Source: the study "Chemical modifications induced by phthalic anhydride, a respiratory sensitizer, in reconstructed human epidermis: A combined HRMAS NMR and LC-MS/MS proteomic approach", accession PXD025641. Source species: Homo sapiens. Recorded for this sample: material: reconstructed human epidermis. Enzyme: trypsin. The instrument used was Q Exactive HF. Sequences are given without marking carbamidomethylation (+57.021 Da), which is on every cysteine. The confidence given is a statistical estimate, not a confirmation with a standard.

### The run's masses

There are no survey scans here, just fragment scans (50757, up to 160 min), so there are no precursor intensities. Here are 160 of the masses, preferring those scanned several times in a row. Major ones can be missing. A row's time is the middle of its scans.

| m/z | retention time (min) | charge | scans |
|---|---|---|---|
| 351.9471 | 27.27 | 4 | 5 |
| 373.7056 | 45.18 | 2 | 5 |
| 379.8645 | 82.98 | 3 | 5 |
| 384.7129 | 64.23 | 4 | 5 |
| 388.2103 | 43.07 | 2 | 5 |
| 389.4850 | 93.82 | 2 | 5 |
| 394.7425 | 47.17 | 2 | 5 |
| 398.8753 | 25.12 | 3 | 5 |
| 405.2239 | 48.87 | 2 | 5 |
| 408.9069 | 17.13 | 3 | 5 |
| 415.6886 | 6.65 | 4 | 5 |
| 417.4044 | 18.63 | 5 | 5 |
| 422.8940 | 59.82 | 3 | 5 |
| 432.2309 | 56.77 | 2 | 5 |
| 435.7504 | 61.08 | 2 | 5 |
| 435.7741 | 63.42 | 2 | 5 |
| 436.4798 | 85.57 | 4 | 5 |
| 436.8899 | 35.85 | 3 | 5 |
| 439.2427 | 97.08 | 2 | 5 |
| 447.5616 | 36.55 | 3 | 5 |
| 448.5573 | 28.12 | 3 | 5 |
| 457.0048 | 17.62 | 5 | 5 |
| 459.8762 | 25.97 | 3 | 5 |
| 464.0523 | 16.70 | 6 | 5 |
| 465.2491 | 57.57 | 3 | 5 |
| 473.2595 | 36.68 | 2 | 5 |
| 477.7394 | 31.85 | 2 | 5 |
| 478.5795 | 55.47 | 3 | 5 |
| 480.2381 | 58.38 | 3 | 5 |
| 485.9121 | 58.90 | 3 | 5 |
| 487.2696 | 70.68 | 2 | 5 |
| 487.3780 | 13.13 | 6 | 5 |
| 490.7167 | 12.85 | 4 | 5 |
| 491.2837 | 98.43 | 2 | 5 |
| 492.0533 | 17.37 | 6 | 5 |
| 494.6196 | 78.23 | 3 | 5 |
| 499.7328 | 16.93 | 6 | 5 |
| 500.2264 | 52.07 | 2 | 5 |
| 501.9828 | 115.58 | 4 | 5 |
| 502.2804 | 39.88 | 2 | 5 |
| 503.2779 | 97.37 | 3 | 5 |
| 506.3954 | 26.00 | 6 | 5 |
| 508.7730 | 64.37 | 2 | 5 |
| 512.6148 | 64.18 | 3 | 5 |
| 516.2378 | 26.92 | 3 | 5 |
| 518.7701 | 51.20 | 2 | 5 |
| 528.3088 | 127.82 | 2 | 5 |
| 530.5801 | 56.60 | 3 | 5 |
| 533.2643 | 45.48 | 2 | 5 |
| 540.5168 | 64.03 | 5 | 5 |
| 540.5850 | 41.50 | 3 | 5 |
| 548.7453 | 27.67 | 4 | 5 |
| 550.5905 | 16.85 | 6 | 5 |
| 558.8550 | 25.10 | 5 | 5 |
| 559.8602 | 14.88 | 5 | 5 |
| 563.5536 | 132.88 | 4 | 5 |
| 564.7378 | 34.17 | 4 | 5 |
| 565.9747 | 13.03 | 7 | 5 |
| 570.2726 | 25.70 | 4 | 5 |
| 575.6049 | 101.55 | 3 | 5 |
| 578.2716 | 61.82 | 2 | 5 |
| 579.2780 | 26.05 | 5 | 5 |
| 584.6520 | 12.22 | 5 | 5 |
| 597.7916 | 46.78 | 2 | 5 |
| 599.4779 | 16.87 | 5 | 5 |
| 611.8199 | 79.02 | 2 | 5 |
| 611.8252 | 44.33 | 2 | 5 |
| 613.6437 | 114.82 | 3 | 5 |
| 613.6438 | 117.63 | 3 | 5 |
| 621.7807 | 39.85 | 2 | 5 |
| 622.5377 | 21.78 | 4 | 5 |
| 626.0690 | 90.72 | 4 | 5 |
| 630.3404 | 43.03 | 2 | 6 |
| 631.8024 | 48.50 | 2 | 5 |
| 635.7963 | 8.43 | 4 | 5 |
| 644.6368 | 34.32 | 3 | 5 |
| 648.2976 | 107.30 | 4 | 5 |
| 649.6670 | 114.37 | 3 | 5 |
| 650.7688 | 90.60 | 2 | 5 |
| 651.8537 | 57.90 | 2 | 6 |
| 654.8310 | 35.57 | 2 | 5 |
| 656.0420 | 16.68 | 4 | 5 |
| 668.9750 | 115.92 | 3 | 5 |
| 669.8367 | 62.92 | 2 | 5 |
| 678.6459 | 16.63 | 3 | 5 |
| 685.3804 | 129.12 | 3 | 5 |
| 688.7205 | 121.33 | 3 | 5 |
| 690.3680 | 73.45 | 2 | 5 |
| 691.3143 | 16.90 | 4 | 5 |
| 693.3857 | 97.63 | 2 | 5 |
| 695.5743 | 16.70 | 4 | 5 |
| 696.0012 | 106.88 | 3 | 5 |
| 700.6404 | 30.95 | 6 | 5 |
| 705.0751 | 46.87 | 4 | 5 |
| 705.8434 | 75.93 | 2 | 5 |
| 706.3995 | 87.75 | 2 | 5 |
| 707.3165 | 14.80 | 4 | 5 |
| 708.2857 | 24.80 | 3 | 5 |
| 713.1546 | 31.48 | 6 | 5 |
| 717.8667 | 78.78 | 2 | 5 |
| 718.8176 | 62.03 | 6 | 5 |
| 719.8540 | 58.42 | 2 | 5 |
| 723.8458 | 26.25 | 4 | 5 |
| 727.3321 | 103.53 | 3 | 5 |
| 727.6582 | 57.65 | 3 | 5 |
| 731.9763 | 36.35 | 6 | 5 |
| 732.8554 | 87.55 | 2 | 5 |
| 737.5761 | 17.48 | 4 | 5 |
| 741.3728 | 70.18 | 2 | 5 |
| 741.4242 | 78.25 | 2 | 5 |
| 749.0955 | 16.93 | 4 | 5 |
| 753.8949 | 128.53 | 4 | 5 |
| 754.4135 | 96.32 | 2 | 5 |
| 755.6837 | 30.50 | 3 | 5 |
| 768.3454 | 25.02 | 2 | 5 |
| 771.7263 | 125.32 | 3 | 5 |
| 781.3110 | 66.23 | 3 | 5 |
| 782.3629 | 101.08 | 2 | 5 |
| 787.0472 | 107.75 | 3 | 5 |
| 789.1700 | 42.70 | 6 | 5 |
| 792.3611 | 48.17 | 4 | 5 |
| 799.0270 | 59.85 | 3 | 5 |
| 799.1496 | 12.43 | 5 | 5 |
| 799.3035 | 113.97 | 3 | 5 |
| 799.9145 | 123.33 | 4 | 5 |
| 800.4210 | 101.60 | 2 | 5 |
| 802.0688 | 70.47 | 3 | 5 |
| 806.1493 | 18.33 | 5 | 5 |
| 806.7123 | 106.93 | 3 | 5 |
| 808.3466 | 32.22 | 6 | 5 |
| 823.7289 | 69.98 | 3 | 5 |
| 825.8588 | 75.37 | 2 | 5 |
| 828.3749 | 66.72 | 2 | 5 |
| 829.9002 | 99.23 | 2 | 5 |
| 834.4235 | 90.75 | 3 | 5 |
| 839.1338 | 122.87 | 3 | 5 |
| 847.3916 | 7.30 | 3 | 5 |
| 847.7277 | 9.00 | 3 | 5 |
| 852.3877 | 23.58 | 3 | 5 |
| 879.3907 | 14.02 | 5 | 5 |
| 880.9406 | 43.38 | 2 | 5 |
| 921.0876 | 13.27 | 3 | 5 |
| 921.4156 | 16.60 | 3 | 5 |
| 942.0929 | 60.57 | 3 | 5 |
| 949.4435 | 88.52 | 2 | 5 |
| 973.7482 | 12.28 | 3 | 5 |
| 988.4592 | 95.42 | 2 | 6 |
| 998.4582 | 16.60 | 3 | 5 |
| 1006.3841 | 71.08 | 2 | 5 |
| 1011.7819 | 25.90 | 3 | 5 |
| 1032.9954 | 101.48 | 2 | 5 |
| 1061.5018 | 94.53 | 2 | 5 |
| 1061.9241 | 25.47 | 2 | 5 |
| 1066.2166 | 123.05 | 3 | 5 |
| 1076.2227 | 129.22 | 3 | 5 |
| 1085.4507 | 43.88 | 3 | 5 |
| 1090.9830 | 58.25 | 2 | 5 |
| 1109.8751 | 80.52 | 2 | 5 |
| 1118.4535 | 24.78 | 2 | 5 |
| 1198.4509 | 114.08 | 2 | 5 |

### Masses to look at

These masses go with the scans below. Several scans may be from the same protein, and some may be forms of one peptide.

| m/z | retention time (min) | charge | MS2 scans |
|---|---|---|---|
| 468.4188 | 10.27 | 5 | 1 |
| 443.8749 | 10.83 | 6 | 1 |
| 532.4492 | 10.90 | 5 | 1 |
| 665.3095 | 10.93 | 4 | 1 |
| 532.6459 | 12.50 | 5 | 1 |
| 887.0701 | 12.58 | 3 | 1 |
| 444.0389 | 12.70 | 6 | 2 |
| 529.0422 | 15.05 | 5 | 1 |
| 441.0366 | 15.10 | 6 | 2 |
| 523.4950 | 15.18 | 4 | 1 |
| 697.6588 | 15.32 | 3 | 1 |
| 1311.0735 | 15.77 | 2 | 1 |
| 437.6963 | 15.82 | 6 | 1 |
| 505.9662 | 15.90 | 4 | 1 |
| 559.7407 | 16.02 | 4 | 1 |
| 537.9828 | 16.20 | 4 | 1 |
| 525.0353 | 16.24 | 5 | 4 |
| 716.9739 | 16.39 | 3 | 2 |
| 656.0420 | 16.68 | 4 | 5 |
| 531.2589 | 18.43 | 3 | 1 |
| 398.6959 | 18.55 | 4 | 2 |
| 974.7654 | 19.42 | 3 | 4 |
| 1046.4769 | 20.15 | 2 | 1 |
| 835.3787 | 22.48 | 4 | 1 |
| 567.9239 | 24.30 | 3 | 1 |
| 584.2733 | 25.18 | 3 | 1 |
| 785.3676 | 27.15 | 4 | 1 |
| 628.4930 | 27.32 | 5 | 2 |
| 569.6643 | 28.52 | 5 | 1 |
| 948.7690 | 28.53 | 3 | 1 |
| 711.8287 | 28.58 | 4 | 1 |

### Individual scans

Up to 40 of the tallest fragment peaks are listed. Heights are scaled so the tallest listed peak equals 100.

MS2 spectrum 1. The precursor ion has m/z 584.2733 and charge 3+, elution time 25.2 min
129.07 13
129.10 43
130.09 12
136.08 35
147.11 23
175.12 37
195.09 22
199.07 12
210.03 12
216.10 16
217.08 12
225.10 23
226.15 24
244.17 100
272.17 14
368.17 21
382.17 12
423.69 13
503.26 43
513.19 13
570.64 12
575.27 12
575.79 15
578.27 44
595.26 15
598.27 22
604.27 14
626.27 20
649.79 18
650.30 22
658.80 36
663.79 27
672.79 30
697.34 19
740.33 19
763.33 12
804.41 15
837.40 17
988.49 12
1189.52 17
Assigned peaks: 147.11 is y1 | 244.17 is y2 | 988.49 is y9 | 225.10 is b2 | 513.19 is b4 | 626.27 is b5 | 763.33 is b6 | 382.17 is b6^2+ | 604.27 is b11^2+ | 672.79 is b12^2+ | 129.10 is y1-H2O | 130.09 is y1-NH3 | 226.15 is y2-H2O | 423.69 is b7-H2O^2+ | 1189.52 is b11-H2O | 595.26 is b11-H2O^2+ | 663.79 is b12-H2O^2+ | 598.27 is a5 | 578.27 is parent-H2O^3+ | 129.07 is AG internal | 216.10 is AGS internal | 136.08 is immonium Y
Possible identities:
1. HSEHIHTQAGSHYPK, carrying a sodium ion in place of a proton (+21.982 Da) at an undetermined site (90%)
From: Filaggrin-2 (FLG2, Q5D862)

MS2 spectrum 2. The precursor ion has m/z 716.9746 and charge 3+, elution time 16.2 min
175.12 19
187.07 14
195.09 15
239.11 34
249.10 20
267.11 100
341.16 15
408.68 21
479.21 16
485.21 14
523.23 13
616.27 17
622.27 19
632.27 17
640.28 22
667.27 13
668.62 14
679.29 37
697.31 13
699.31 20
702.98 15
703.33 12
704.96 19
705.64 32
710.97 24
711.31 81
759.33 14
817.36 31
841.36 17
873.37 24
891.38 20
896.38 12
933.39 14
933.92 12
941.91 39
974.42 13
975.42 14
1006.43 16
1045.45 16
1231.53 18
Assigned peaks: 341.16 is y3 | 485.21 is y5 | 622.27 is y6 | 679.29 is y7 | 408.68 is y8^2+ | 873.37 is y9 | 974.42 is y10 | 1045.45 is y11 | 523.23 is y11^2+ | 1231.53 is y13 | 616.27 is y13^2+ | 759.33 is y16^2+ | 891.38 is y18^2+ | 941.91 is y19^2+ | 1006.43 is y20^2+ | 267.11 is b2 | 632.27 is b5 | 817.36 is b7 | 975.42 is b9 | 667.27 is b13^2+ | 187.07 is y2-NH3 | 933.39 is y19-NH3^2+ | 249.10 is b2-H2O | 479.21 is b9-H2O^2+ | 896.38 is b18-NH3^2+ | 239.11 is a2 | 710.97 is parent-H2O^3+ | 711.31 is parent-NH3^3+ | 195.09 is GH internal
Possible identities:
1. HETTYGQTGEATGHGHSGHGQ (99%)
From: Filaggrin-2 (FLG2, Q5D862)

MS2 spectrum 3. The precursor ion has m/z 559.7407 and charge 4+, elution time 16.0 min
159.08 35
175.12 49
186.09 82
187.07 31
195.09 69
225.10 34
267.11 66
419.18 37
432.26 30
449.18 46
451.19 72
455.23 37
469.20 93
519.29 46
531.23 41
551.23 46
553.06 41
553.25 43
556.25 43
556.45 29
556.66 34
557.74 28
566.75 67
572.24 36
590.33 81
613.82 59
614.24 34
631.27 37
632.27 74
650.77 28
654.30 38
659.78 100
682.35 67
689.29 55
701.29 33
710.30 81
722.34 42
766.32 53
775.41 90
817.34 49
Relative to scan 2, this peptide measures about 87.03 Da heavier. Shared peaks include that scan's b2, b5 and b7. Shifted by that mass, divided by the ion's charge: scan 2's y5 to 572.24 (y6 here), y7 to 766.32 (y8 here), y11^2+ to 566.75 (y12^2+ here), y13^2+ to 659.78 (y14^2+ here).
Assigned peaks: 572.24 is y6 | 766.32 is y8 | 531.23 is y11^2+ | 566.75 is y12^2+ | 631.27 is y13^2+ | 659.78 is y14^2+ | 710.30 is y15^2+ | 267.11 is b2 | 469.20 is b4 | 632.27 is b5 | 689.29 is b6 | 817.34 is b7 | 557.74 is y12-H2O^2+ | 650.77 is y14-H2O^2+ | 701.29 is y15-H2O^2+ | 451.19 is b4-H2O | 159.08 is TG internal | 186.09 is GQ internal | 187.07 is GE internal | 195.09 is GH internal | 225.10 is HS internal | 419.18 is HGHS internal
Possible identities:
1. HETTYGQTGEATGHGHSGHGQS (99%)
From: Filaggrin-2 (FLG2, Q5D862)

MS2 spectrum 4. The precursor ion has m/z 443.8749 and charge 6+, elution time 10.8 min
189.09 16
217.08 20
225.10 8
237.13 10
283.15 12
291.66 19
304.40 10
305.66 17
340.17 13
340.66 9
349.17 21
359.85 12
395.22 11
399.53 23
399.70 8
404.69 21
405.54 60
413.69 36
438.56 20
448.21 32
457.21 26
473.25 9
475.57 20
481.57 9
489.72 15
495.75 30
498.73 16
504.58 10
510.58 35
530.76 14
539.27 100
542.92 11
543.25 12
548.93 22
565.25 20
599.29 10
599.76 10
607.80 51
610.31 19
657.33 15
Assigned peaks: 395.22 is y6^2+ | 495.75 is y9^2+ | 539.27 is y10^2+ | 359.85 is y10^3+ | 607.80 is y11^2+ | 405.54 is y11^3+ | 657.33 is y12^2+ | 438.56 is y12^3+ | 481.57 is y13^3+ | 510.58 is y14^3+ | 548.93 is y15^3+ | 473.25 is b4 | 610.31 is b5 | 305.66 is b5^2+ | 349.17 is b6^2+ | 413.69 is b7^2+ | 457.21 is b8^2+ | 565.25 is b10^2+ | 530.76 is y10-NH3^2+ | 599.29 is y11-NH3^2+ | 340.17 is b6-H2O^2+ | 340.66 is b6-NH3^2+ | 404.69 is b7-H2O^2+ | 448.21 is b8-H2O^2+ | 498.73 is b9-H2O^2+ | 599.76 is b11-H2O^2+ | 189.09 is TS internal | 217.08 is SE internal | 225.10 is SH internal | 237.13 is VH internal
Possible identities:
1. QRTSHSESTDSEVHSGGSHRPHSR (99%)
From: Filaggrin-2 (FLG2, Q5D862)

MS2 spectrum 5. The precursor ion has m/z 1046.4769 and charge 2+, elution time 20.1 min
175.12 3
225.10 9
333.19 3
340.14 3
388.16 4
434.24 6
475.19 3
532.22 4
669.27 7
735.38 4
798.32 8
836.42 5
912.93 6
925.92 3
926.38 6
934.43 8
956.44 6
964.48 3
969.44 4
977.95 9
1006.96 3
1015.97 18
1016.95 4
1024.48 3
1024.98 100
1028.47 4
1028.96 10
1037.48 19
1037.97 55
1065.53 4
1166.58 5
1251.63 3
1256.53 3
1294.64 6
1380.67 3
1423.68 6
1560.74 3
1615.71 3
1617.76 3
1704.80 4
Assigned peaks: 175.12 is y1 | 333.19 is y3 | 434.24 is y4 | 735.38 is y7 | 836.42 is y8 | 964.48 is y9 | 1065.53 is y10 | 1166.58 is y11 | 1294.64 is y12 | 1423.68 is y13 | 1560.74 is y14 | 1617.76 is y15 | 1704.80 is y16 | 934.43 is y17^2+ | 977.95 is y18^2+ | 225.10 is b2 | 388.16 is b3 | 475.19 is b4 | 532.22 is b5 | 669.27 is b6 | 798.32 is b7 | 926.38 is b8 | 1256.53 is b11 | 925.92 is y17-NH3^2+ | 969.44 is y18-NH3^2+ | 1037.48 is parent-H2O^2+ | 1037.97 is parent-NH3^2+
Possible identities:
1. HSYSGHEQTTQTGSR(cit)TTGR (90%)
From: Filaggrin-2 (FLG2, Q5D862)

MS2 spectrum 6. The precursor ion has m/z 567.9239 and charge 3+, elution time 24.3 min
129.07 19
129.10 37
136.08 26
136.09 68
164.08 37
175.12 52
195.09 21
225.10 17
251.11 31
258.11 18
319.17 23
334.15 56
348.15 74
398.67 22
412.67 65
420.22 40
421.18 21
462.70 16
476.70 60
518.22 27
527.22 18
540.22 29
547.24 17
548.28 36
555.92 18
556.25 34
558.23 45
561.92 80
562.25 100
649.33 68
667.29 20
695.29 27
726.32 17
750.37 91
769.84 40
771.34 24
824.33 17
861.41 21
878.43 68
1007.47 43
Assigned peaks: 175.12 is y1 | 319.17 is y3 | 420.22 is y4 | 548.28 is y5 | 649.33 is y6 | 750.37 is y7 | 878.43 is y8 | 1007.47 is y9 | 726.32 is y13^2+ | 769.84 is y14^2+ | 164.08 is b1 | 251.11 is b2 | 558.23 is b5 | 695.29 is b6 | 348.15 is b6^2+ | 824.33 is b7 | 412.67 is b7^2+ | 476.70 is b8^2+ | 527.22 is b9^2+ | 861.41 is y8-NH3 | 540.22 is b5-H2O | 518.22 is b9-H2O^2+ | 136.09 is a1 | 667.29 is a6 | 561.92 is parent-H2O^3+ | 562.25 is parent-NH3^3+ | 195.09 is GH internal | 258.11 is EQ internal | 136.08 is immonium Y
Possible identities:
1. (+26)-HSYSGHEQTTQTGSR (85%)
From: Filaggrin-2 (FLG2, Q5D862)

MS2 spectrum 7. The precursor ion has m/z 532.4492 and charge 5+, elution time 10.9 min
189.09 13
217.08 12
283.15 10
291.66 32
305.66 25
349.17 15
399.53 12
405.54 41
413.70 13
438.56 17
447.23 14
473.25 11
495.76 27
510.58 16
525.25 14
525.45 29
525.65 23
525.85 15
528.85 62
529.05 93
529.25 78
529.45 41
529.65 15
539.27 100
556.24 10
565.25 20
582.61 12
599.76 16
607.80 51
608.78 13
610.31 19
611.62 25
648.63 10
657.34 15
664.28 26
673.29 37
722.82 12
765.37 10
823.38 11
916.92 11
Same neutral mass as scan 4, in a different charge state and at about the same time. Recurring here: that scan's b10^2+, y9^2+, y10^2+, y11^2+, y11^3+, y12^2+, y12^3+ and y14^3+.
Assigned peaks: 495.76 is y9^2+ | 539.27 is y10^2+ | 607.80 is y11^2+ | 405.54 is y11^3+ | 657.34 is y12^2+ | 438.56 is y12^3+ | 765.37 is y14^2+ | 510.58 is y14^3+ | 582.61 is y16^3+ | 916.92 is y17^2+ | 611.62 is y17^3+ | 473.25 is b4 | 610.31 is b5 | 305.66 is b5^2+ | 349.17 is b6^2+ | 413.70 is b7^2+ | 565.25 is b10^2+ | 673.29 is b12^2+ | 722.82 is b13^2+ | 556.24 is b10-H2O^2+ | 599.76 is b11-H2O^2+ | 664.28 is b12-H2O^2+ | 528.85 is parent-H2O^5+ | 529.05 is parent-NH3^5+ | 189.09 is TS internal | 217.08 is SE internal | 529.25 is parent-NH3^5+ M+1 | 529.45 is parent-NH3^5+ M+2 | 529.65 is parent-NH3^5+ M+3
Possible identities:
1. QRTSHSESTDSEVHSGGSHRPHSR (90%)
From: Filaggrin-2 (FLG2, Q5D862)

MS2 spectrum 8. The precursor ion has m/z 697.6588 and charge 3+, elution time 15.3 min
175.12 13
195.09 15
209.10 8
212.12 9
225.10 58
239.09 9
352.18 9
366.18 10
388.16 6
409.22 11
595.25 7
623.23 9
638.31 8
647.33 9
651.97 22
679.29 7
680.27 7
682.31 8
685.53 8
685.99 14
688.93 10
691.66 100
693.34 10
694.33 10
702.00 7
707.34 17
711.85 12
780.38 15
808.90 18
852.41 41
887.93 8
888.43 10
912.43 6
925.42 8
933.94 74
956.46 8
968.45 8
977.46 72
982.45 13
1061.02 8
Relative to scan 5, the neutral mass is about 0.98 Da lighter. Shared peaks include that scan's b2, b3 and y1. Moved by the same mass, divided by the ion's charge: scan 5's y17^2+ to 933.94, y18^2+ to 977.46.
Assigned peaks: 175.12 is y1 | 647.33 is y12^2+ | 711.85 is y13^2+ | 780.38 is y14^2+ | 808.90 is y15^2+ | 852.41 is y16^2+ | 933.94 is y17^2+ | 977.46 is y18^2+ | 651.97 is y18^3+ | 225.10 is b2 | 388.16 is b3 | 679.29 is b12^2+ | 409.22 is y8-H2O^2+ | 925.42 is y17-NH3^2+ | 968.45 is y18-H2O^2+ | 691.66 is parent-H2O^3+ | 195.09 is GH internal
Possible identities:
1. HSYSGHEQTTQTGSRTTGR (99%)
From: Filaggrin-2 (FLG2, Q5D862)

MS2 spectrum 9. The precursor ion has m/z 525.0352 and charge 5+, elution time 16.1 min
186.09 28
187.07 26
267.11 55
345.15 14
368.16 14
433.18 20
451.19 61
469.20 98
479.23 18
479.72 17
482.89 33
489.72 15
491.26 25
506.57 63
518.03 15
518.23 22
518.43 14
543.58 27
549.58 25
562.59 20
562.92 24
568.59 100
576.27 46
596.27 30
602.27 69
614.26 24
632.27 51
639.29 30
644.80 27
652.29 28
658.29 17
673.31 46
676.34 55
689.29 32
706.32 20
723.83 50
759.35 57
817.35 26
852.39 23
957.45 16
Relative to scan 3, the neutral mass is about 385.21 Da heavier. The peaks in common include that scan's b2, b4, b5, b6 and b7. Shifted by that mass, divided by the ion's charge: scan 3's y6 to 957.45 (y9 here), y11^2+ to 723.83 (y14^2+ here), y12^2+ to 759.35 (y15^2+ here), y14^2+ to 852.39 (y17^2+ here).
Assigned peaks: 491.26 is y4 | 676.34 is y6 | 957.45 is y9 | 479.23 is y9^2+ | 576.27 is y11^2+ | 644.80 is y12^2+ | 673.31 is y13^2+ | 723.83 is y14^2+ | 482.89 is y14^3+ | 759.35 is y15^2+ | 506.57 is y15^3+ | 549.58 is y16^3+ | 852.39 is y17^2+ | 568.59 is y17^3+ | 602.27 is y18^3+ | 267.11 is b2 | 368.16 is b3 | 469.20 is b4 | 632.27 is b5 | 689.29 is b6 | 345.15 is b6^2+ | 817.35 is b7 | 451.19 is b4-H2O | 614.26 is b5-H2O | 186.09 is GQ internal | 187.07 is GE internal
Possible identities:
1. HETTYGQTGEATGHGHSGHGQSTQR (99%)
From: Filaggrin-2 (FLG2, Q5D862)

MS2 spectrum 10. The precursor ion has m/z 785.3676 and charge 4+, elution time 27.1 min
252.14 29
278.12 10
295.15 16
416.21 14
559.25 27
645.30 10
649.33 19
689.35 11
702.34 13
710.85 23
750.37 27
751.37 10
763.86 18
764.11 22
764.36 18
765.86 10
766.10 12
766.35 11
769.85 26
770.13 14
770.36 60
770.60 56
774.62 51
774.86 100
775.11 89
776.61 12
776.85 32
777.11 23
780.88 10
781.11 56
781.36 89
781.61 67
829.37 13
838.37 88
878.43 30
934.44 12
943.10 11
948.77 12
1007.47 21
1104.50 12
Assigned peaks: 649.33 is y6 | 750.37 is y7 | 878.43 is y8 | 1007.47 is y9 | 769.85 is y14^2+ | 838.37 is y15^2+ | 559.25 is y15^3+ | 948.77 is y26^3+ | 416.21 is b7^2+ | 829.37 is y15-H2O^2+ | 645.30 is b12-NH3^2+
Possible identities:
1. HRITHGQ(deam)TGDTTRHSYSGHEQTTQTGSR picked at isotope +1 (85%)
From: Filaggrin-2 (FLG2, Q5D862)

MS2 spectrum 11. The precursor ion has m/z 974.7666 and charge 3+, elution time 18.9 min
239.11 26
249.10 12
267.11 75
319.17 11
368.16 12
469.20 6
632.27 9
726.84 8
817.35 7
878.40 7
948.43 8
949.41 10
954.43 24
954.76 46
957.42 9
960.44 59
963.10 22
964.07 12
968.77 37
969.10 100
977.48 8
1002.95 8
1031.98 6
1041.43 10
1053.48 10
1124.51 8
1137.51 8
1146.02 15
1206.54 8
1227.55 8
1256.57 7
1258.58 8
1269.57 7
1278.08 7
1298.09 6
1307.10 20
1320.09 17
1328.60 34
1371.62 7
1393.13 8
Compared with scan 9, this peptide measures about 301.14 Da heavier. Recurring here: that scan's b2, b3, b4, b5 and b7. Shifted by that mass, divided by the ion's charge: scan 9's y6 to 977.48 (y9 here), y9 to 1258.58 (y12 here), y11^2+ to 726.84 (y14^2+ here), y17^2+ to 1002.95 (y20^2+ here).
Assigned peaks: 319.17 is y3 | 977.48 is y9 | 1258.58 is y12 | 726.84 is y14^2+ | 1002.95 is y20^2+ | 1053.48 is y21^2+ | 1146.02 is y23^2+ | 1227.55 is y24^2+ | 1278.08 is y25^2+ | 1328.60 is y26^2+ | 1393.13 is y27^2+ | 267.11 is b2 | 368.16 is b3 | 469.20 is b4 | 632.27 is b5 | 817.35 is b7 | 960.44 is y9-NH3 | 1137.51 is y23-NH3^2+ | 1269.57 is y25-NH3^2+ | 1320.09 is y26-NH3^2+ | 249.10 is b2-H2O | 957.42 is b9-H2O | 239.11 is a2 | 968.77 is parent-H2O^3+ | 969.10 is parent-NH3^3+
Possible identities:
1. HETTYGQTGEATGHGHSGHGQSTQR(cit)GSR (50%)
2. HETTYGQTGEATGHGHSGHGQSTQ(deam)RGSR (20%)
3. HETTYGQTGEATGHGHSGHGQ(deam)STQRGSR (15%)
The site of the modification is ambiguous.
From: Filaggrin-2 (FLG2, Q5D862)

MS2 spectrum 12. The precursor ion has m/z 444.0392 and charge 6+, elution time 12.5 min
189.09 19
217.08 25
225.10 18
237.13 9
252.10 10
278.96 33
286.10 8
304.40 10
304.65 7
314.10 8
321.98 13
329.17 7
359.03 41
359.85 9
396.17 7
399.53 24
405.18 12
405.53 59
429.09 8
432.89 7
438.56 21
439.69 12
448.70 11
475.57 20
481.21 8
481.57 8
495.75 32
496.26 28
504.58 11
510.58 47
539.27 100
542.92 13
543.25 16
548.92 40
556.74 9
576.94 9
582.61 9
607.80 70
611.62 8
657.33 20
Compared with scan 7, this peptide measures about 0.98 Da heavier. The peaks in common include scan 7's y10^2+, y11^2+, y11^3+, y12^2+, y12^3+, y14^3+, y16^3+ and y17^3+.
Assigned peaks: 496.26 is y4 | 495.75 is y9^2+ | 539.27 is y10^2+ | 359.85 is y10^3+ | 607.80 is y11^2+ | 405.53 is y11^3+ | 657.33 is y12^2+ | 438.56 is y12^3+ | 481.57 is y13^3+ | 510.58 is y14^3+ | 548.92 is y15^3+ | 582.61 is y16^3+ | 611.62 is y17^3+ | 405.18 is b7-H2O^2+ | 448.70 is b8-H2O^2+ | 556.74 is b10-H2O^2+ | 189.09 is TS internal | 217.08 is SE internal | 225.10 is SH internal | 237.13 is VH internal
Possible identities:
1. Q(deam)RTSHSESTDSEVHSGGSHRPHSR (60%)
2. QRTSHSESTDSEVHSGGSHRPHSR picked at isotope +1 (30%)
The 1 Da shift has two readings: isotope or deamidation.
From: Filaggrin-2 (FLG2, Q5D862)

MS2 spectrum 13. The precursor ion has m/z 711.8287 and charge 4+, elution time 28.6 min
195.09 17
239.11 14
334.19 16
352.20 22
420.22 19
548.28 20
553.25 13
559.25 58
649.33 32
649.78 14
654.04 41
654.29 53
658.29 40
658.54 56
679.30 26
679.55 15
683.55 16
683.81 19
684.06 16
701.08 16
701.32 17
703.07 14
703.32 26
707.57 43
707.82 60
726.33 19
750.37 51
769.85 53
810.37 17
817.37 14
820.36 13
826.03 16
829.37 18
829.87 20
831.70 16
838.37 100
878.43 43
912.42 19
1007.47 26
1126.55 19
Assigned peaks: 420.22 is y4 | 548.28 is y5 | 649.33 is y6 | 750.37 is y7 | 878.43 is y8 | 1007.47 is y9 | 726.33 is y13^2+ | 769.85 is y14^2+ | 838.37 is y15^2+ | 559.25 is y15^3+ | 831.70 is y23^3+ | 658.29 is y24^4+ | 683.55 is y25^4+ | 352.20 is b3 | 810.37 is b8 | 829.37 is y15-H2O^2+ | 829.87 is y15-NH3^2+ | 334.19 is b3-H2O | 707.57 is parent-NH3^4+ | 195.09 is HG internal | 239.11 is TH internal | 658.54 is y24^4+ M+1 | 683.81 is y25^4+ M+1 | 684.06 is y25^4+ M+2 | 707.82 is parent-NH3^4+ M+1
Possible identities:
1. ITHGQTGDTTR(cit)HSYSGHEQTTQTGSR (40%)
From: Filaggrin-2 (FLG2, Q5D862), if the peptide is right

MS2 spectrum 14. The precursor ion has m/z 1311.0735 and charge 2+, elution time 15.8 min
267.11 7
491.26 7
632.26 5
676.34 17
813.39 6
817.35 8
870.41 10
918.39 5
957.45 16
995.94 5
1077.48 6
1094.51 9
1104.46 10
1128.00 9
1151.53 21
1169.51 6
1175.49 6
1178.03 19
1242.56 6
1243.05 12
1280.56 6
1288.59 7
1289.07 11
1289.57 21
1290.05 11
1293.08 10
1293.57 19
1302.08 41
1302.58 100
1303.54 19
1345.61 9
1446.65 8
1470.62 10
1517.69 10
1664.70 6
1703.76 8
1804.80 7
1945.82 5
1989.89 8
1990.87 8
The same neutral mass as scan 9, in a different charge state and at about the same time. Recurring here: that scan's b2, b5, b7, y4, y6 and y9.
Assigned peaks: 491.26 is y4 | 676.34 is y6 | 813.39 is y7 | 870.41 is y8 | 957.45 is y9 | 1094.51 is y10 | 1151.53 is y11 | 1288.59 is y12 | 1345.61 is y13 | 1446.65 is y14 | 1517.69 is y15 | 1703.76 is y17 | 1804.80 is y18 | 1989.89 is y20 | 1178.03 is y23^2+ | 1242.56 is y24^2+ | 267.11 is b2 | 632.26 is b5 | 817.35 is b7 | 918.39 is b8 | 1104.46 is b10 | 1175.49 is b11 | 1470.62 is b14 | 1664.70 is b16 | 1945.82 is b19 | 1077.48 is y10-NH3 | 1169.51 is y23-NH3^2+ | 1243.05 is y24^2+ M+1
Possible identities:
1. HETTYGQTGEATGHGHSGHGQSTQR (99%)
From: Filaggrin-2 (FLG2, Q5D862)

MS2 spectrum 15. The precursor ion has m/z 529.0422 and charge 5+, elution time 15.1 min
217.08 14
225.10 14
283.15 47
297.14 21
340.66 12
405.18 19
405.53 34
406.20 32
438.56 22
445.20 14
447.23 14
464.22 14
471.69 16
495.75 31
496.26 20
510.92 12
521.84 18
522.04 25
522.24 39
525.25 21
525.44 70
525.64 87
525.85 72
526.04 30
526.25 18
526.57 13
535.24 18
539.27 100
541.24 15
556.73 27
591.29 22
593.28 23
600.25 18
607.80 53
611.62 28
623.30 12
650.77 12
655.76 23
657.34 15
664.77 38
Relative to scan 4, this peptide measures about 17.03 Da lighter. The peaks in common include scan 4's y9^2+, y10^2+, y11^2+, y11^3+, y12^2+ and y12^3+. Shifted by that mass, divided by the ion's charge: scan 4's b5 to 593.28, b5^2+ to 297.14, b6^2+ to 340.66, b7^2+ to 405.18, b10^2+ to 556.73.
Assigned peaks: 496.26 is y4 | 495.75 is y9^2+ | 539.27 is y10^2+ | 607.80 is y11^2+ | 405.53 is y11^3+ | 657.34 is y12^2+ | 438.56 is y12^3+ | 611.62 is y17^3+ | 593.28 is b5 | 297.14 is b5^2+ | 340.66 is b6^2+ | 405.18 is b7^2+ | 556.73 is b10^2+ | 600.25 is b11^2+ | 664.77 is b12^2+ | 655.76 is b12-H2O^2+ | 525.44 is parent-H2O^5+ | 217.08 is SE internal | 225.10 is SH internal | 525.64 is parent-H2O^5+ M+1 | 525.85 is parent-H2O^5+ M+2 | 526.04 is parent-H2O^5+ M+3
Possible identities:
1. (pyro)-QRTSHSESTDSEVHSGGSHRPHSR (90%)
From: Filaggrin-2 (FLG2, Q5D862)

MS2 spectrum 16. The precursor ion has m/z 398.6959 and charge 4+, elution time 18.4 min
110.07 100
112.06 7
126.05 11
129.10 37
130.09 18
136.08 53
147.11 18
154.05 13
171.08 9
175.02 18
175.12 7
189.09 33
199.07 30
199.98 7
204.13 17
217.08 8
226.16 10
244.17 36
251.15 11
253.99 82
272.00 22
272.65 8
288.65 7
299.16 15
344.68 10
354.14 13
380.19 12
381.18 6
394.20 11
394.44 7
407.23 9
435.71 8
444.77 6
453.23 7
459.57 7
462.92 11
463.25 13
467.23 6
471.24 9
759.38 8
Relative to scan 1, this peptide measures about 159.04 Da lighter. Shared peaks include that scan's y1 and y2. Moved by the same mass: scan 1's b4 to 354.14 (b3 here), b5 to 467.23 (b4 here).
Assigned peaks: 147.11 is y1 | 244.17 is y2 | 407.23 is y3 | 272.65 is y4^2+ | 344.68 is y6^2+ | 759.38 is y7 | 380.19 is y7^2+ | 217.08 is b2 | 354.14 is b3 | 467.23 is b4 | 129.10 is y1-H2O | 130.09 is y1-NH3 | 226.16 is y2-H2O | 435.71 is y8-NH3^2+ | 199.07 is b2-H2O | 189.09 is a2 | 394.20 is parent-H2O^4+ | 394.44 is parent-NH3^4+ | 251.15 is HI internal | 110.07 is immonium H | 136.08 is immonium Y
Possible identities:
1. SEHIHTQAGSHYPK (99%)
From: Filaggrin-2 (FLG2, Q5D862)

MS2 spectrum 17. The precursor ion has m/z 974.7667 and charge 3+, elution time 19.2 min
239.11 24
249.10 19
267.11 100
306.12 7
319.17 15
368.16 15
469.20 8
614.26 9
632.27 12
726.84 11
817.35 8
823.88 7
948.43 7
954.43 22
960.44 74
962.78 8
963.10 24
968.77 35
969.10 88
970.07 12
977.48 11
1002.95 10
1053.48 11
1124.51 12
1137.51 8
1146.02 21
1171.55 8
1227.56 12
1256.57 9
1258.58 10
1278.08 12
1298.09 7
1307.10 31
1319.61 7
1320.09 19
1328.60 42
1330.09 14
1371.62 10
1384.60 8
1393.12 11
Assigned peaks: 319.17 is y3 | 977.48 is y9 | 1171.55 is y11 | 1258.58 is y12 | 726.84 is y14^2+ | 823.88 is y16^2+ | 1002.95 is y20^2+ | 1053.48 is y21^2+ | 1146.02 is y23^2+ | 1227.56 is y24^2+ | 1278.08 is y25^2+ | 1328.60 is y26^2+ | 1393.12 is y27^2+ | 267.11 is b2 | 368.16 is b3 | 469.20 is b4 | 632.27 is b5 | 817.35 is b7 | 960.44 is y9-NH3 | 1137.51 is y23-NH3^2+ | 1320.09 is y26-NH3^2+ | 1384.60 is y27-NH3^2+ | 249.10 is b2-H2O | 614.26 is b5-H2O | 239.11 is a2 | 969.10 is parent-NH3^3+
Possible identities:
1. HETTYGQTGEATGHGHSGHGQSTQR(cit)GSR (35%)
From: Filaggrin-2 (FLG2, Q5D862), if the peptide is right

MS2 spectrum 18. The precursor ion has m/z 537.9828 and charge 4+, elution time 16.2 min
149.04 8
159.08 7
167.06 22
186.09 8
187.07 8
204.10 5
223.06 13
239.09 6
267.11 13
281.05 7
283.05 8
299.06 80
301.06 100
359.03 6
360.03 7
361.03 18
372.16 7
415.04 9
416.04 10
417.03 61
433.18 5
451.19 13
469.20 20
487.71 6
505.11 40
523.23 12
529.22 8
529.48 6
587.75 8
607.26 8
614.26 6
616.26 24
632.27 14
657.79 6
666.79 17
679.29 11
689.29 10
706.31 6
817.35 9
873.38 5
The same neutral mass as scan 2, at another charge and at about the same time. Shared peaks include scan 2's b2, b5, b7, y7, y9, y11^2+ and y13^2+.
Assigned peaks: 204.10 is y2 | 679.29 is y7 | 873.38 is y9 | 487.71 is y10^2+ | 523.23 is y11^2+ | 587.75 is y12^2+ | 616.26 is y13^2+ | 666.79 is y14^2+ | 267.11 is b2 | 469.20 is b4 | 632.27 is b5 | 689.29 is b6 | 817.35 is b7 | 186.09 is y2-H2O | 187.07 is y2-NH3 | 607.26 is y13-H2O^2+ | 657.79 is y14-H2O^2+ | 451.19 is b4-H2O | 614.26 is b5-H2O
Possible identities:
1. HETTYGQTGEATGHGHSGHGQ (99%)
From: Filaggrin-2 (FLG2, Q5D862)

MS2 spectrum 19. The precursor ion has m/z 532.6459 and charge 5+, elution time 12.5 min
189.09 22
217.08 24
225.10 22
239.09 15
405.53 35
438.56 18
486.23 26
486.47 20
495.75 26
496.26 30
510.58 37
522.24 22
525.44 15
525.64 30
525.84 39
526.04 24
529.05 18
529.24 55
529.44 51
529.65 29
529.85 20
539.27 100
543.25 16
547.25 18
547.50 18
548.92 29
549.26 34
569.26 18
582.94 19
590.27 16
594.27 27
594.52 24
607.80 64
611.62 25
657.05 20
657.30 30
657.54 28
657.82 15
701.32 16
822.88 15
Against scan 7, this peptide measures about 0.98 Da heavier. Recurring here: that scan's y9^2+, y10^2+, y11^2+, y11^3+, y12^3+, y14^3+ and y17^3+.
Assigned peaks: 496.26 is y4 | 495.75 is y9^2+ | 539.27 is y10^2+ | 607.80 is y11^2+ | 405.53 is y11^3+ | 438.56 is y12^3+ | 510.58 is y14^3+ | 822.88 is y15^2+ | 548.92 is y15^3+ | 611.62 is y17^3+ | 529.24 is parent-NH3^5+ | 189.09 is TS internal | 217.08 is SE internal | 225.10 is SH internal | 529.44 is parent-NH3^5+ M+1 | 529.65 is parent-NH3^5+ M+2 | 529.85 is parent-NH3^5+ M+3 | 549.26 is y15^3+ M+1
Possible identities:
1. Q(deam)RTSHSESTDSEVHSGGSHRPHSR (50%)
2. QRTSHSESTDSEVHSGGSHRPHSR picked at isotope +1 (40%)
The 1 Da shift has two readings: isotope or deamidation.
From: Filaggrin-2 (FLG2, Q5D862)

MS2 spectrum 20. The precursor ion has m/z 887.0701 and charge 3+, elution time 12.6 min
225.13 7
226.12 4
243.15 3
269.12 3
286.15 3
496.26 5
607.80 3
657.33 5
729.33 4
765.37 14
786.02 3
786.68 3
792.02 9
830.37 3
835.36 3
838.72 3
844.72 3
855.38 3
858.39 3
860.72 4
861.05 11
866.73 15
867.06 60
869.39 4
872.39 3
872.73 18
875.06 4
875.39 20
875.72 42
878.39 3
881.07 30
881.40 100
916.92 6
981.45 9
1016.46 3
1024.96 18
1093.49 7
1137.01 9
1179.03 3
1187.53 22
Relative to scan 7, the neutral mass is about 0.98 Da heavier. Shared peaks include scan 7's y11^2+, y12^2+, y14^2+ and y17^2+.
Assigned peaks: 496.26 is y4 | 607.80 is y11^2+ | 657.33 is y12^2+ | 765.37 is y14^2+ | 916.92 is y17^2+ | 981.45 is y18^2+ | 1024.96 is y19^2+ | 1093.49 is y20^2+ | 1137.01 is y21^2+ | 1187.53 is y22^2+ | 792.02 is y22^3+ | 286.15 is b2 | 835.36 is b15^2+ | 1016.46 is y19-NH3^2+ | 1179.03 is y22-NH3^2+ | 269.12 is b2-NH3 | 881.07 is parent-H2O^3+ | 881.40 is parent-NH3^3+
Possible identities:
1. Q(deam)RTSHSESTDSEVHSGGSHRPHSR (90%)
From: Filaggrin-2 (FLG2, Q5D862)

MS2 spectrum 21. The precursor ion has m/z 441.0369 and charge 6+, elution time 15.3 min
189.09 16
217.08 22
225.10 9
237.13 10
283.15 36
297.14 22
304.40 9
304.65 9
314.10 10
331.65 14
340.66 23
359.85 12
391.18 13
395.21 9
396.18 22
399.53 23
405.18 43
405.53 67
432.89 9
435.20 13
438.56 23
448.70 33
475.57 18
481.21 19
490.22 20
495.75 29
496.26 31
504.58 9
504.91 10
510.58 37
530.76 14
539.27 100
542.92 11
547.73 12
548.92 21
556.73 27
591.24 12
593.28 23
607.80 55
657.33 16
The same neutral mass as scan 15, at another charge and at about the same time. The peaks in common include scan 15's b10^2+, y4, y9^2+, y10^2+, y11^2+, y11^3+, y12^2+ and y12^3+.
Assigned peaks: 496.26 is y4 | 395.21 is y6^2+ | 495.75 is y9^2+ | 539.27 is y10^2+ | 359.85 is y10^3+ | 607.80 is y11^2+ | 405.53 is y11^3+ | 657.33 is y12^2+ | 438.56 is y12^3+ | 510.58 is y14^3+ | 548.92 is y15^3+ | 593.28 is b5 | 297.14 is b5^2+ | 340.66 is b6^2+ | 405.18 is b7^2+ | 448.70 is b8^2+ | 556.73 is b10^2+ | 530.76 is y10-NH3^2+ | 331.65 is b6-H2O^2+ | 396.18 is b7-H2O^2+ | 490.22 is b9-H2O^2+ | 547.73 is b10-H2O^2+ | 591.24 is b11-H2O^2+ | 189.09 is TS internal | 217.08 is SE internal | 225.10 is SH internal | 237.13 is VH internal
Possible identities:
1. (pyro)-QRTSHSESTDSEVHSGGSHRPHSR (99%)
From: Filaggrin-2 (FLG2, Q5D862)

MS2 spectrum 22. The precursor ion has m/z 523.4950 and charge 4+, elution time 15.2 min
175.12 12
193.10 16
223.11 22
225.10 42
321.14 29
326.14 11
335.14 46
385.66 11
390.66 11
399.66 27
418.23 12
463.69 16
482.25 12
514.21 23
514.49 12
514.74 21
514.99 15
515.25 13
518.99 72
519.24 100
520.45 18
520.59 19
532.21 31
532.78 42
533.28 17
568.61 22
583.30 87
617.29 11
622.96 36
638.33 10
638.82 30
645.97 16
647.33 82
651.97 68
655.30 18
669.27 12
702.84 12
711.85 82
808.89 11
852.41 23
Same neutral mass as scan 8, at another charge and at about the same time. The peaks in common include that scan's b2, y1, y12^2+, y13^2+, y15^2+, y16^2+ and y18^3+.
Assigned peaks: 175.12 is y1 | 418.23 is y8^2+ | 482.25 is y9^2+ | 532.78 is y10^2+ | 583.30 is y11^2+ | 647.33 is y12^2+ | 711.85 is y13^2+ | 520.59 is y14^3+ | 808.89 is y15^2+ | 852.41 is y16^2+ | 568.61 is y16^3+ | 622.96 is y17^3+ | 651.97 is y18^3+ | 225.10 is b2 | 532.21 is b5 | 669.27 is b6 | 335.14 is b6^2+ | 399.66 is b7^2+ | 463.69 is b8^2+ | 638.33 is y12-H2O^2+ | 638.82 is y12-NH3^2+ | 702.84 is y13-H2O^2+ | 326.14 is b6-H2O^2+ | 390.66 is b7-H2O^2+ | 518.99 is parent-H2O^4+ | 519.24 is parent-NH3^4+
Possible identities:
1. HSYSGHEQTTQTGSRTTGR (99%)
From: Filaggrin-2 (FLG2, Q5D862)

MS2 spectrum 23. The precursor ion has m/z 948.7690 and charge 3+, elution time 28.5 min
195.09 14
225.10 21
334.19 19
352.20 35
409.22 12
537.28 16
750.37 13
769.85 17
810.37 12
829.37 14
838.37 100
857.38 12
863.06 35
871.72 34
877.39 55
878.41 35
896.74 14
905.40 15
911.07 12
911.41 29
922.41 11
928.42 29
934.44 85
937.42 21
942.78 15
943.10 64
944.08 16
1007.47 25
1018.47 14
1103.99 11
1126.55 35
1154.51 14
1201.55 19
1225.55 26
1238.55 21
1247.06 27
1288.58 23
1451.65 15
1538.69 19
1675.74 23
Against scan 6, the neutral mass is about 1142.54 Da heavier. The peaks in common include scan 6's y7, y9 and y14^2+.
Assigned peaks: 750.37 is y7 | 1007.47 is y9 | 1201.55 is y11 | 1288.58 is y12 | 1451.65 is y13 | 1538.69 is y14 | 769.85 is y14^2+ | 1675.74 is y15 | 838.37 is y15^2+ | 1103.99 is y20^2+ | 1154.51 is y21^2+ | 1247.06 is y23^2+ | 877.39 is y24^3+ | 911.07 is y25^3+ | 352.20 is b3 | 409.22 is b4 | 537.28 is b5 | 810.37 is b8 | 829.37 is y15-H2O^2+ | 334.19 is b3-H2O | 943.10 is parent-NH3^3+ | 195.09 is HG internal | 225.10 is HS internal | 911.41 is y25^3+ M+1
Possible identities:
1. ITHGQTGDTTR(cit)HSYSGHEQTTQTGSR (90%)
From: Filaggrin-2 (FLG2, Q5D862)

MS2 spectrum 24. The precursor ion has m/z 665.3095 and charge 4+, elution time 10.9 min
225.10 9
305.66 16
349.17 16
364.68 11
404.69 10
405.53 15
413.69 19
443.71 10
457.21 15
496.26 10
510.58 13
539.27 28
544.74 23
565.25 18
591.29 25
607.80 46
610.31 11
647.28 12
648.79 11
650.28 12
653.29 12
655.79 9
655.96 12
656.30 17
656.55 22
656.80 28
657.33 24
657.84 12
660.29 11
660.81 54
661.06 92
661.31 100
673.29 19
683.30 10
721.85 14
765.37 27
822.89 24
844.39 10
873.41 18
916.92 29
Same neutral mass as scan 7, in a different charge state and at about the same time. Shared peaks include that scan's b12^2+, y10^2+, y11^2+, y11^3+, y12^2+, y14^2+, y14^3+ and y17^2+.
Assigned peaks: 496.26 is y4 | 539.27 is y10^2+ | 607.80 is y11^2+ | 405.53 is y11^3+ | 657.33 is y12^2+ | 721.85 is y13^2+ | 765.37 is y14^2+ | 510.58 is y14^3+ | 822.89 is y15^2+ | 873.41 is y16^2+ | 916.92 is y17^2+ | 610.31 is b5 | 305.66 is b5^2+ | 349.17 is b6^2+ | 413.69 is b7^2+ | 457.21 is b8^2+ | 565.25 is b10^2+ | 673.29 is b12^2+ | 404.69 is b7-H2O^2+ | 660.81 is parent-H2O^4+ | 661.06 is parent-NH3^4+ | 225.10 is SH internal | 661.31 is parent-NH3^4+ M+1
Possible identities:
1. QRTSHSESTDSEVHSGGSHRPHSR (90%)
From: Filaggrin-2 (FLG2, Q5D862)

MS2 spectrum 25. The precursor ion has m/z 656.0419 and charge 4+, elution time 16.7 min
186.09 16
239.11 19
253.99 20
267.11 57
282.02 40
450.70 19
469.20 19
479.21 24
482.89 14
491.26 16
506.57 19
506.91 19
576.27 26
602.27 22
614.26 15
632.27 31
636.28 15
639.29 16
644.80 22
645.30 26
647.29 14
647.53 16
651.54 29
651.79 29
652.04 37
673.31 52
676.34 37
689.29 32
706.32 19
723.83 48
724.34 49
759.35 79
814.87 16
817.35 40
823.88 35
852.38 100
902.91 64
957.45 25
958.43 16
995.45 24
Same neutral mass as scan 9, in a different charge state. Recurring here: that scan's y12^2+, y13^2+, y14^2+, y14^3+, y15^2+, y15^3+, y17^2+ and y18^3+.
Assigned peaks: 491.26 is y4 | 676.34 is y6 | 957.45 is y9 | 576.27 is y11^2+ | 644.80 is y12^2+ | 673.31 is y13^2+ | 723.83 is y14^2+ | 482.89 is y14^3+ | 759.35 is y15^2+ | 506.57 is y15^3+ | 823.88 is y16^2+ | 852.38 is y17^2+ | 902.91 is y18^2+ | 602.27 is y18^3+ | 995.45 is y20^2+ | 267.11 is b2 | 469.20 is b4 | 632.27 is b5 | 689.29 is b6 | 817.35 is b7 | 636.28 is y12-NH3^2+ | 814.87 is y16-H2O^2+ | 958.43 is y19-NH3^2+ | 614.26 is b5-H2O | 450.70 is b8-H2O^2+ | 479.21 is b9-H2O^2+ | 239.11 is a2 | 651.54 is parent-H2O^4+ | 651.79 is parent-NH3^4+ | 186.09 is GQ internal | 506.91 is y15^3+ M+1 | 645.30 is y12^2+ M+1 | 652.04 is parent-NH3^4+ M+1 | 724.34 is y14^2+ M+1
Possible identities:
1. HETTYGQTGEATGHGHSGHGQSTQR (99%)
From: Filaggrin-2 (FLG2, Q5D862)

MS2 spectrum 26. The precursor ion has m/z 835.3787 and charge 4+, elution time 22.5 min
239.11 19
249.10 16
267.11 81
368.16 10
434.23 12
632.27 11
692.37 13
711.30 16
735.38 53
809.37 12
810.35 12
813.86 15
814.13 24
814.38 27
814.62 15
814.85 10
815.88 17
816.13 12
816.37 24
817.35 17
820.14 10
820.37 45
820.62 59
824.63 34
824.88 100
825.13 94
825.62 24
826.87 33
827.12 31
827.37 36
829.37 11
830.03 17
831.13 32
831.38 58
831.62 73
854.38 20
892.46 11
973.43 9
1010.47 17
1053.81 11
Assigned peaks: 434.23 is y4 | 267.11 is b2 | 368.16 is b3 | 632.27 is b5 | 817.35 is b7 | 249.10 is b2-H2O | 239.11 is a2
Possible identities:
1. HETTYGQTGEATGHGHSGHGQSTQ(deam)RGSRTTGR picked at isotope +1 (20%)
2. HETTYGQTGEATGHGHSGHGQ(deam)STQRGSRTTGR picked at isotope +1 (20%)
3. HETTYGQTGEATGHGHSGHGQSTQRGSRTTGR picked at isotope +2 (15%)
The 1 Da shift has two readings: isotope or deamidation.
From: Filaggrin-2 (FLG2, Q5D862), if the peptide is right

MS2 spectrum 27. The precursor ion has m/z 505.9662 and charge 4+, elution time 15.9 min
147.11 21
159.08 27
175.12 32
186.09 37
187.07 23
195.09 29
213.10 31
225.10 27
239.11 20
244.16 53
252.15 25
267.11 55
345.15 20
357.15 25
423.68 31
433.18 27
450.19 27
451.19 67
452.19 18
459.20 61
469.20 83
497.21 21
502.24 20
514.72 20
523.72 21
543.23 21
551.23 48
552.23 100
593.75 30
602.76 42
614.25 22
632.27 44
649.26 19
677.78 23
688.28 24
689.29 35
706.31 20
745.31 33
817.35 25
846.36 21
Relative to scan 2, this peptide measures about 128.07 Da lighter. Recurring here: that scan's b2, b5 and b7. Shifted by that mass, divided by the ion's charge: scan 2's y5 to 357.15 (y4 here), y7 to 551.23 (y6 here), y9 to 745.31 (y8 here), y10 to 846.36 (y9 here), y11^2+ to 459.20 (y10^2+ here).
Assigned peaks: 213.10 is y2 | 357.15 is y4 | 551.23 is y6 | 688.28 is y7 | 745.31 is y8 | 846.36 is y9 | 423.68 is y9^2+ | 459.20 is y10^2+ | 523.72 is y11^2+ | 552.23 is y12^2+ | 602.76 is y13^2+ | 267.11 is b2 | 469.20 is b4 | 632.27 is b5 | 689.29 is b6 | 345.15 is b6^2+ | 817.35 is b7 | 195.09 is y2-H2O | 450.19 is y10-H2O^2+ | 514.72 is y11-H2O^2+ | 543.23 is y12-H2O^2+ | 593.75 is y13-H2O^2+ | 451.19 is b4-H2O | 614.25 is b5-H2O | 239.11 is a2 | 159.08 is TG internal | 186.09 is GQ internal | 187.07 is GE internal | 225.10 is HS internal
Possible identities:
1. HETTYGQTGEATGHGHSGHG (99%)
From: Filaggrin-2 (FLG2, Q5D862)

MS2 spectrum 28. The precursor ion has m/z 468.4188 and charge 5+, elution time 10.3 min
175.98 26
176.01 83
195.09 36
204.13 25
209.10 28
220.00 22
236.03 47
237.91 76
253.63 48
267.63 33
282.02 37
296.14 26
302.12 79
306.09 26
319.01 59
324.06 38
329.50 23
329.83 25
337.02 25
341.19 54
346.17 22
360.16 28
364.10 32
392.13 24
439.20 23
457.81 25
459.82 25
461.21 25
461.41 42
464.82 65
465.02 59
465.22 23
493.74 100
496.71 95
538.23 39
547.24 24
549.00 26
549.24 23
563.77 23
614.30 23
Assigned peaks: 204.13 is y2 | 341.19 is y3 | 493.74 is y8^2+ | 329.50 is y8^3+ | 195.09 is b2 | 296.14 is b3 | 267.63 is b5^2+ | 360.16 is b7^2+ | 439.20 is b9^2+ | 496.71 is b10^2+ | 547.24 is b11^2+ | 538.23 is b11-H2O^2+ | 329.83 is y8^3+ M+1
Possible identities:
1. HGTTHGQTGDTTRHAHYHHGK picked at isotope +2 (85%)
From: Filaggrin-2 (FLG2, Q5D862)

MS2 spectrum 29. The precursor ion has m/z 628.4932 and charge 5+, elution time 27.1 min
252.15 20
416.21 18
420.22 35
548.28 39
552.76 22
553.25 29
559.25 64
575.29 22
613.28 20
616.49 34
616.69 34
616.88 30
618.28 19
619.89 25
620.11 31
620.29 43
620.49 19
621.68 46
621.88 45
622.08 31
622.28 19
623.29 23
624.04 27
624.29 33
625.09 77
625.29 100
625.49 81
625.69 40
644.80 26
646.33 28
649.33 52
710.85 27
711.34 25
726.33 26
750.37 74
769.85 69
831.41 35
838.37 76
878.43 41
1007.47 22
Assigned peaks: 420.22 is y4 | 548.28 is y5 | 649.33 is y6 | 750.37 is y7 | 878.43 is y8 | 1007.47 is y9 | 644.80 is y12^2+ | 726.33 is y13^2+ | 769.85 is y14^2+ | 838.37 is y15^2+ | 559.25 is y15^3+ | 416.21 is b7^2+ | 552.76 is b10^2+
Possible identities:
1. HRITHGQ(deam)TGDTTRHSYSGHEQTTQTGSR picked at isotope +1 (90%)
From: Filaggrin-2 (FLG2, Q5D862)

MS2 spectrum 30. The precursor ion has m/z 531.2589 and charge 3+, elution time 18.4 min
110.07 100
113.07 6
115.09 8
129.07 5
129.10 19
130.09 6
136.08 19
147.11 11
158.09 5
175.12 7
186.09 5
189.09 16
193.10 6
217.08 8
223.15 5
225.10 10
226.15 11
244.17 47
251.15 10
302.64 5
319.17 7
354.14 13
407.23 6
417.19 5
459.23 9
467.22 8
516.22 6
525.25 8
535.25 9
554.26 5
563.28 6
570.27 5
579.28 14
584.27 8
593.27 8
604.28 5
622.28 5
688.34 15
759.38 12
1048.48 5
Same neutral mass as scan 16, at another charge and at about the same time. Recurring here: that scan's b2, b3, b4, y1, y2, y3 and y7.
Assigned peaks: 147.11 is y1 | 244.17 is y2 | 407.23 is y3 | 688.34 is y6 | 759.38 is y7 | 563.28 is y10^2+ | 459.23 is y12^3+ | 217.08 is b2 | 354.14 is b3 | 467.22 is b4 | 604.28 is b5 | 302.64 is b5^2+ | 417.19 is b7^2+ | 1048.48 is b10 | 593.27 is b11^2+ | 129.10 is y1-H2O | 130.09 is y1-NH3 | 226.15 is y2-H2O | 554.26 is y10-H2O^2+ | 516.22 is b10-NH3^2+ | 584.27 is b11-H2O^2+ | 189.09 is a2 | 525.25 is parent-H2O^3+ | 129.07 is AG internal | 223.15 is HI-CO internal | 225.10 is SH internal | 251.15 is HI internal | 110.07 is immonium H | 136.08 is immonium Y
Possible identities:
1. SEHIHTQAGSHYPK (99%)
From: Filaggrin-2 (FLG2, Q5D862)

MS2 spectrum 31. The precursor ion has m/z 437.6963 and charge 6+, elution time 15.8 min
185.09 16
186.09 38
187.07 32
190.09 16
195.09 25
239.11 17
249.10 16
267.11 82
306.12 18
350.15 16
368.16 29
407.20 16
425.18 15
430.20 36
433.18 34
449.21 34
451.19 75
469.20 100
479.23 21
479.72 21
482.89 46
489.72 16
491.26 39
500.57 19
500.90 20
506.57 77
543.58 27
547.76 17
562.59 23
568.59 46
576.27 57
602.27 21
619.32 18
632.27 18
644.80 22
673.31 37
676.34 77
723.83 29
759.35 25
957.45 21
The same neutral mass as scan 14, in a different charge state and at about the same time. Recurring here: scan 14's b2, b5, y4, y6 and y9.
Assigned peaks: 491.26 is y4 | 619.32 is y5 | 676.34 is y6 | 407.20 is y7^2+ | 957.45 is y9 | 479.23 is y9^2+ | 547.76 is y10^2+ | 576.27 is y11^2+ | 644.80 is y12^2+ | 430.20 is y12^3+ | 673.31 is y13^2+ | 449.21 is y13^3+ | 723.83 is y14^2+ | 482.89 is y14^3+ | 759.35 is y15^2+ | 506.57 is y15^3+ | 568.59 is y17^3+ | 602.27 is y18^3+ | 267.11 is b2 | 368.16 is b3 | 469.20 is b4 | 632.27 is b5 | 249.10 is b2-H2O | 350.15 is b3-H2O | 451.19 is b4-H2O | 239.11 is a2 | 186.09 is GQ internal | 187.07 is GE internal | 195.09 is GH internal
Possible identities:
1. HETTYGQTGEATGHGHSGHGQSTQR (99%)
From: Filaggrin-2 (FLG2, Q5D862)

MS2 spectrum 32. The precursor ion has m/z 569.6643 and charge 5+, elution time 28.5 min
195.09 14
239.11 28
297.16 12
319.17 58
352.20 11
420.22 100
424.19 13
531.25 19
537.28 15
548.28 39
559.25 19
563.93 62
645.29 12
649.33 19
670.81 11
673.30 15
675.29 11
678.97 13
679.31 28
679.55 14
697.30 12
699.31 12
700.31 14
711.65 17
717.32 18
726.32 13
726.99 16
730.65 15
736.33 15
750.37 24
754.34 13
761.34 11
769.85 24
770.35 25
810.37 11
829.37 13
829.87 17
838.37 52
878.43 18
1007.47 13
The same neutral mass as scan 23, at another charge and at about the same time. The peaks in common include that scan's b3, b5, b8, y7, y9, y14^2+ and y15^2+.
Assigned peaks: 319.17 is y3 | 420.22 is y4 | 548.28 is y5 | 649.33 is y6 | 750.37 is y7 | 878.43 is y8 | 1007.47 is y9 | 726.32 is y13^2+ | 769.85 is y14^2+ | 838.37 is y15^2+ | 559.25 is y15^3+ | 645.29 is y17^3+ | 717.32 is y19^3+ | 736.33 is y20^3+ | 352.20 is b3 | 537.28 is b5 | 810.37 is b8 | 531.25 is y5-NH3 | 761.34 is y14-NH3^2+ | 829.37 is y15-H2O^2+ | 829.87 is y15-NH3^2+ | 770.35 is b14-NH3^2+ | 195.09 is HG internal | 239.11 is TH internal | 424.19 is THGQ internal
Possible identities:
1. ITHGQTGDTTR(cit)HSYSGHEQTTQTGSR (85%)
From: Filaggrin-2 (FLG2, Q5D862)

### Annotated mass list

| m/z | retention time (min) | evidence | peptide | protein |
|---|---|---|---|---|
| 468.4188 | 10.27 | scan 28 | HGTTHGQTGDTTRHAHYHHGK picked at isotope +2 | FLG2 |
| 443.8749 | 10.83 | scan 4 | QRTSHSESTDSEVHSGGSHRPHSR | FLG2 |
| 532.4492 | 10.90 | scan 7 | QRTSHSESTDSEVHSGGSHRPHSR | FLG2 |
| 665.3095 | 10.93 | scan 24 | QRTSHSESTDSEVHSGGSHRPHSR | FLG2 |
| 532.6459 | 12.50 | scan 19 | Q(deam)RTSHSESTDSEVHSGGSHRPHSR (uncertain) | FLG2 |
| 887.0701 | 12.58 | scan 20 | Q(deam)RTSHSESTDSEVHSGGSHRPHSR | FLG2 |
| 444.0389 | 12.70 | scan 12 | Q(deam)RTSHSESTDSEVHSGGSHRPHSR (uncertain) | FLG2 |
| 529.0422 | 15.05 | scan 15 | (pyro)-QRTSHSESTDSEVHSGGSHRPHSR | FLG2 |
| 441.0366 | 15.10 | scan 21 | (pyro)-QRTSHSESTDSEVHSGGSHRPHSR | FLG2 |
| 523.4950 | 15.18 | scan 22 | HSYSGHEQTTQTGSRTTGR | FLG2 |
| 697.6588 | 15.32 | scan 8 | HSYSGHEQTTQTGSRTTGR | FLG2 |
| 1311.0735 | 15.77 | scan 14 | HETTYGQTGEATGHGHSGHGQSTQR | FLG2 |
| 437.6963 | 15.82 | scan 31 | HETTYGQTGEATGHGHSGHGQSTQR | FLG2 |
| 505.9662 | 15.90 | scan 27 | HETTYGQTGEATGHGHSGHG | FLG2 |
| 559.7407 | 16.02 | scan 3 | HETTYGQTGEATGHGHSGHGQS | FLG2 |
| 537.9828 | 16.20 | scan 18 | HETTYGQTGEATGHGHSGHGQ | FLG2 |
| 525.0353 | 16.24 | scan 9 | HETTYGQTGEATGHGHSGHGQSTQR | FLG2 |
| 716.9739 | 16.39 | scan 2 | HETTYGQTGEATGHGHSGHGQ | FLG2 |
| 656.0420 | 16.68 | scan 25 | HETTYGQTGEATGHGHSGHGQSTQR | FLG2 |
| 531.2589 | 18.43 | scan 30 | SEHIHTQAGSHYPK | FLG2 |
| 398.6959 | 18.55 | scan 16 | SEHIHTQAGSHYPK | FLG2 |
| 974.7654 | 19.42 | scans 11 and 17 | HETTYGQTGEATGHGHSGHGQSTQR(cit)GSR (site uncertain) | FLG2 |
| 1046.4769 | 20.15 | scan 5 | HSYSGHEQTTQTGSR(cit)TTGR | FLG2 |
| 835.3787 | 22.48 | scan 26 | HETTYGQTGEATGHGHSGHGQSTQ(deam)RGSRTTGR picked at isotope +1 (only a guess) | FLG2, if the peptide is right |
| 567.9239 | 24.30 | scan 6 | (+26)-HSYSGHEQTTQTGSR | FLG2 |
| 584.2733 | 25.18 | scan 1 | HSEHIHTQAGSHYPK, carrying a sodium ion in place of a proton (+21.982 Da) at an undetermined site | FLG2 |
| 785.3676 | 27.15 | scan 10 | HRITHGQ(deam)TGDTTRHSYSGHEQTTQTGSR picked at isotope +1 | FLG2 |
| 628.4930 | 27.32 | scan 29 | HRITHGQ(deam)TGDTTRHSYSGHEQTTQTGSR picked at isotope +1 | FLG2 |
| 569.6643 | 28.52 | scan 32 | ITHGQTGDTTR(cit)HSYSGHEQTTQTGSR | FLG2 |
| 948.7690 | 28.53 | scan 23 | ITHGQTGDTTR(cit)HSYSGHEQTTQTGSR | FLG2 |
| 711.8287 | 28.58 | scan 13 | ITHGQTGDTTR(cit)HSYSGHEQTTQTGSR (only a guess) | FLG2, if the peptide is right |

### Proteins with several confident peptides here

- Scans 1, 2, 3, 4, 5, 6, 7, 8, 9, 10, 11, 12, 14, 15, 16, 18, 19, 20, 21, 22, 23, 24, 25, 27, 28, 29, 30, 31 and 32: 13 peptides of Filaggrin-2 (FLG2, Q5D862). These scans cover residues 1288-1302, 1388-1415, 1465-1485 and 1540-1595 of its 2391 residues. Scans 13, 17 and 26 may belong here too.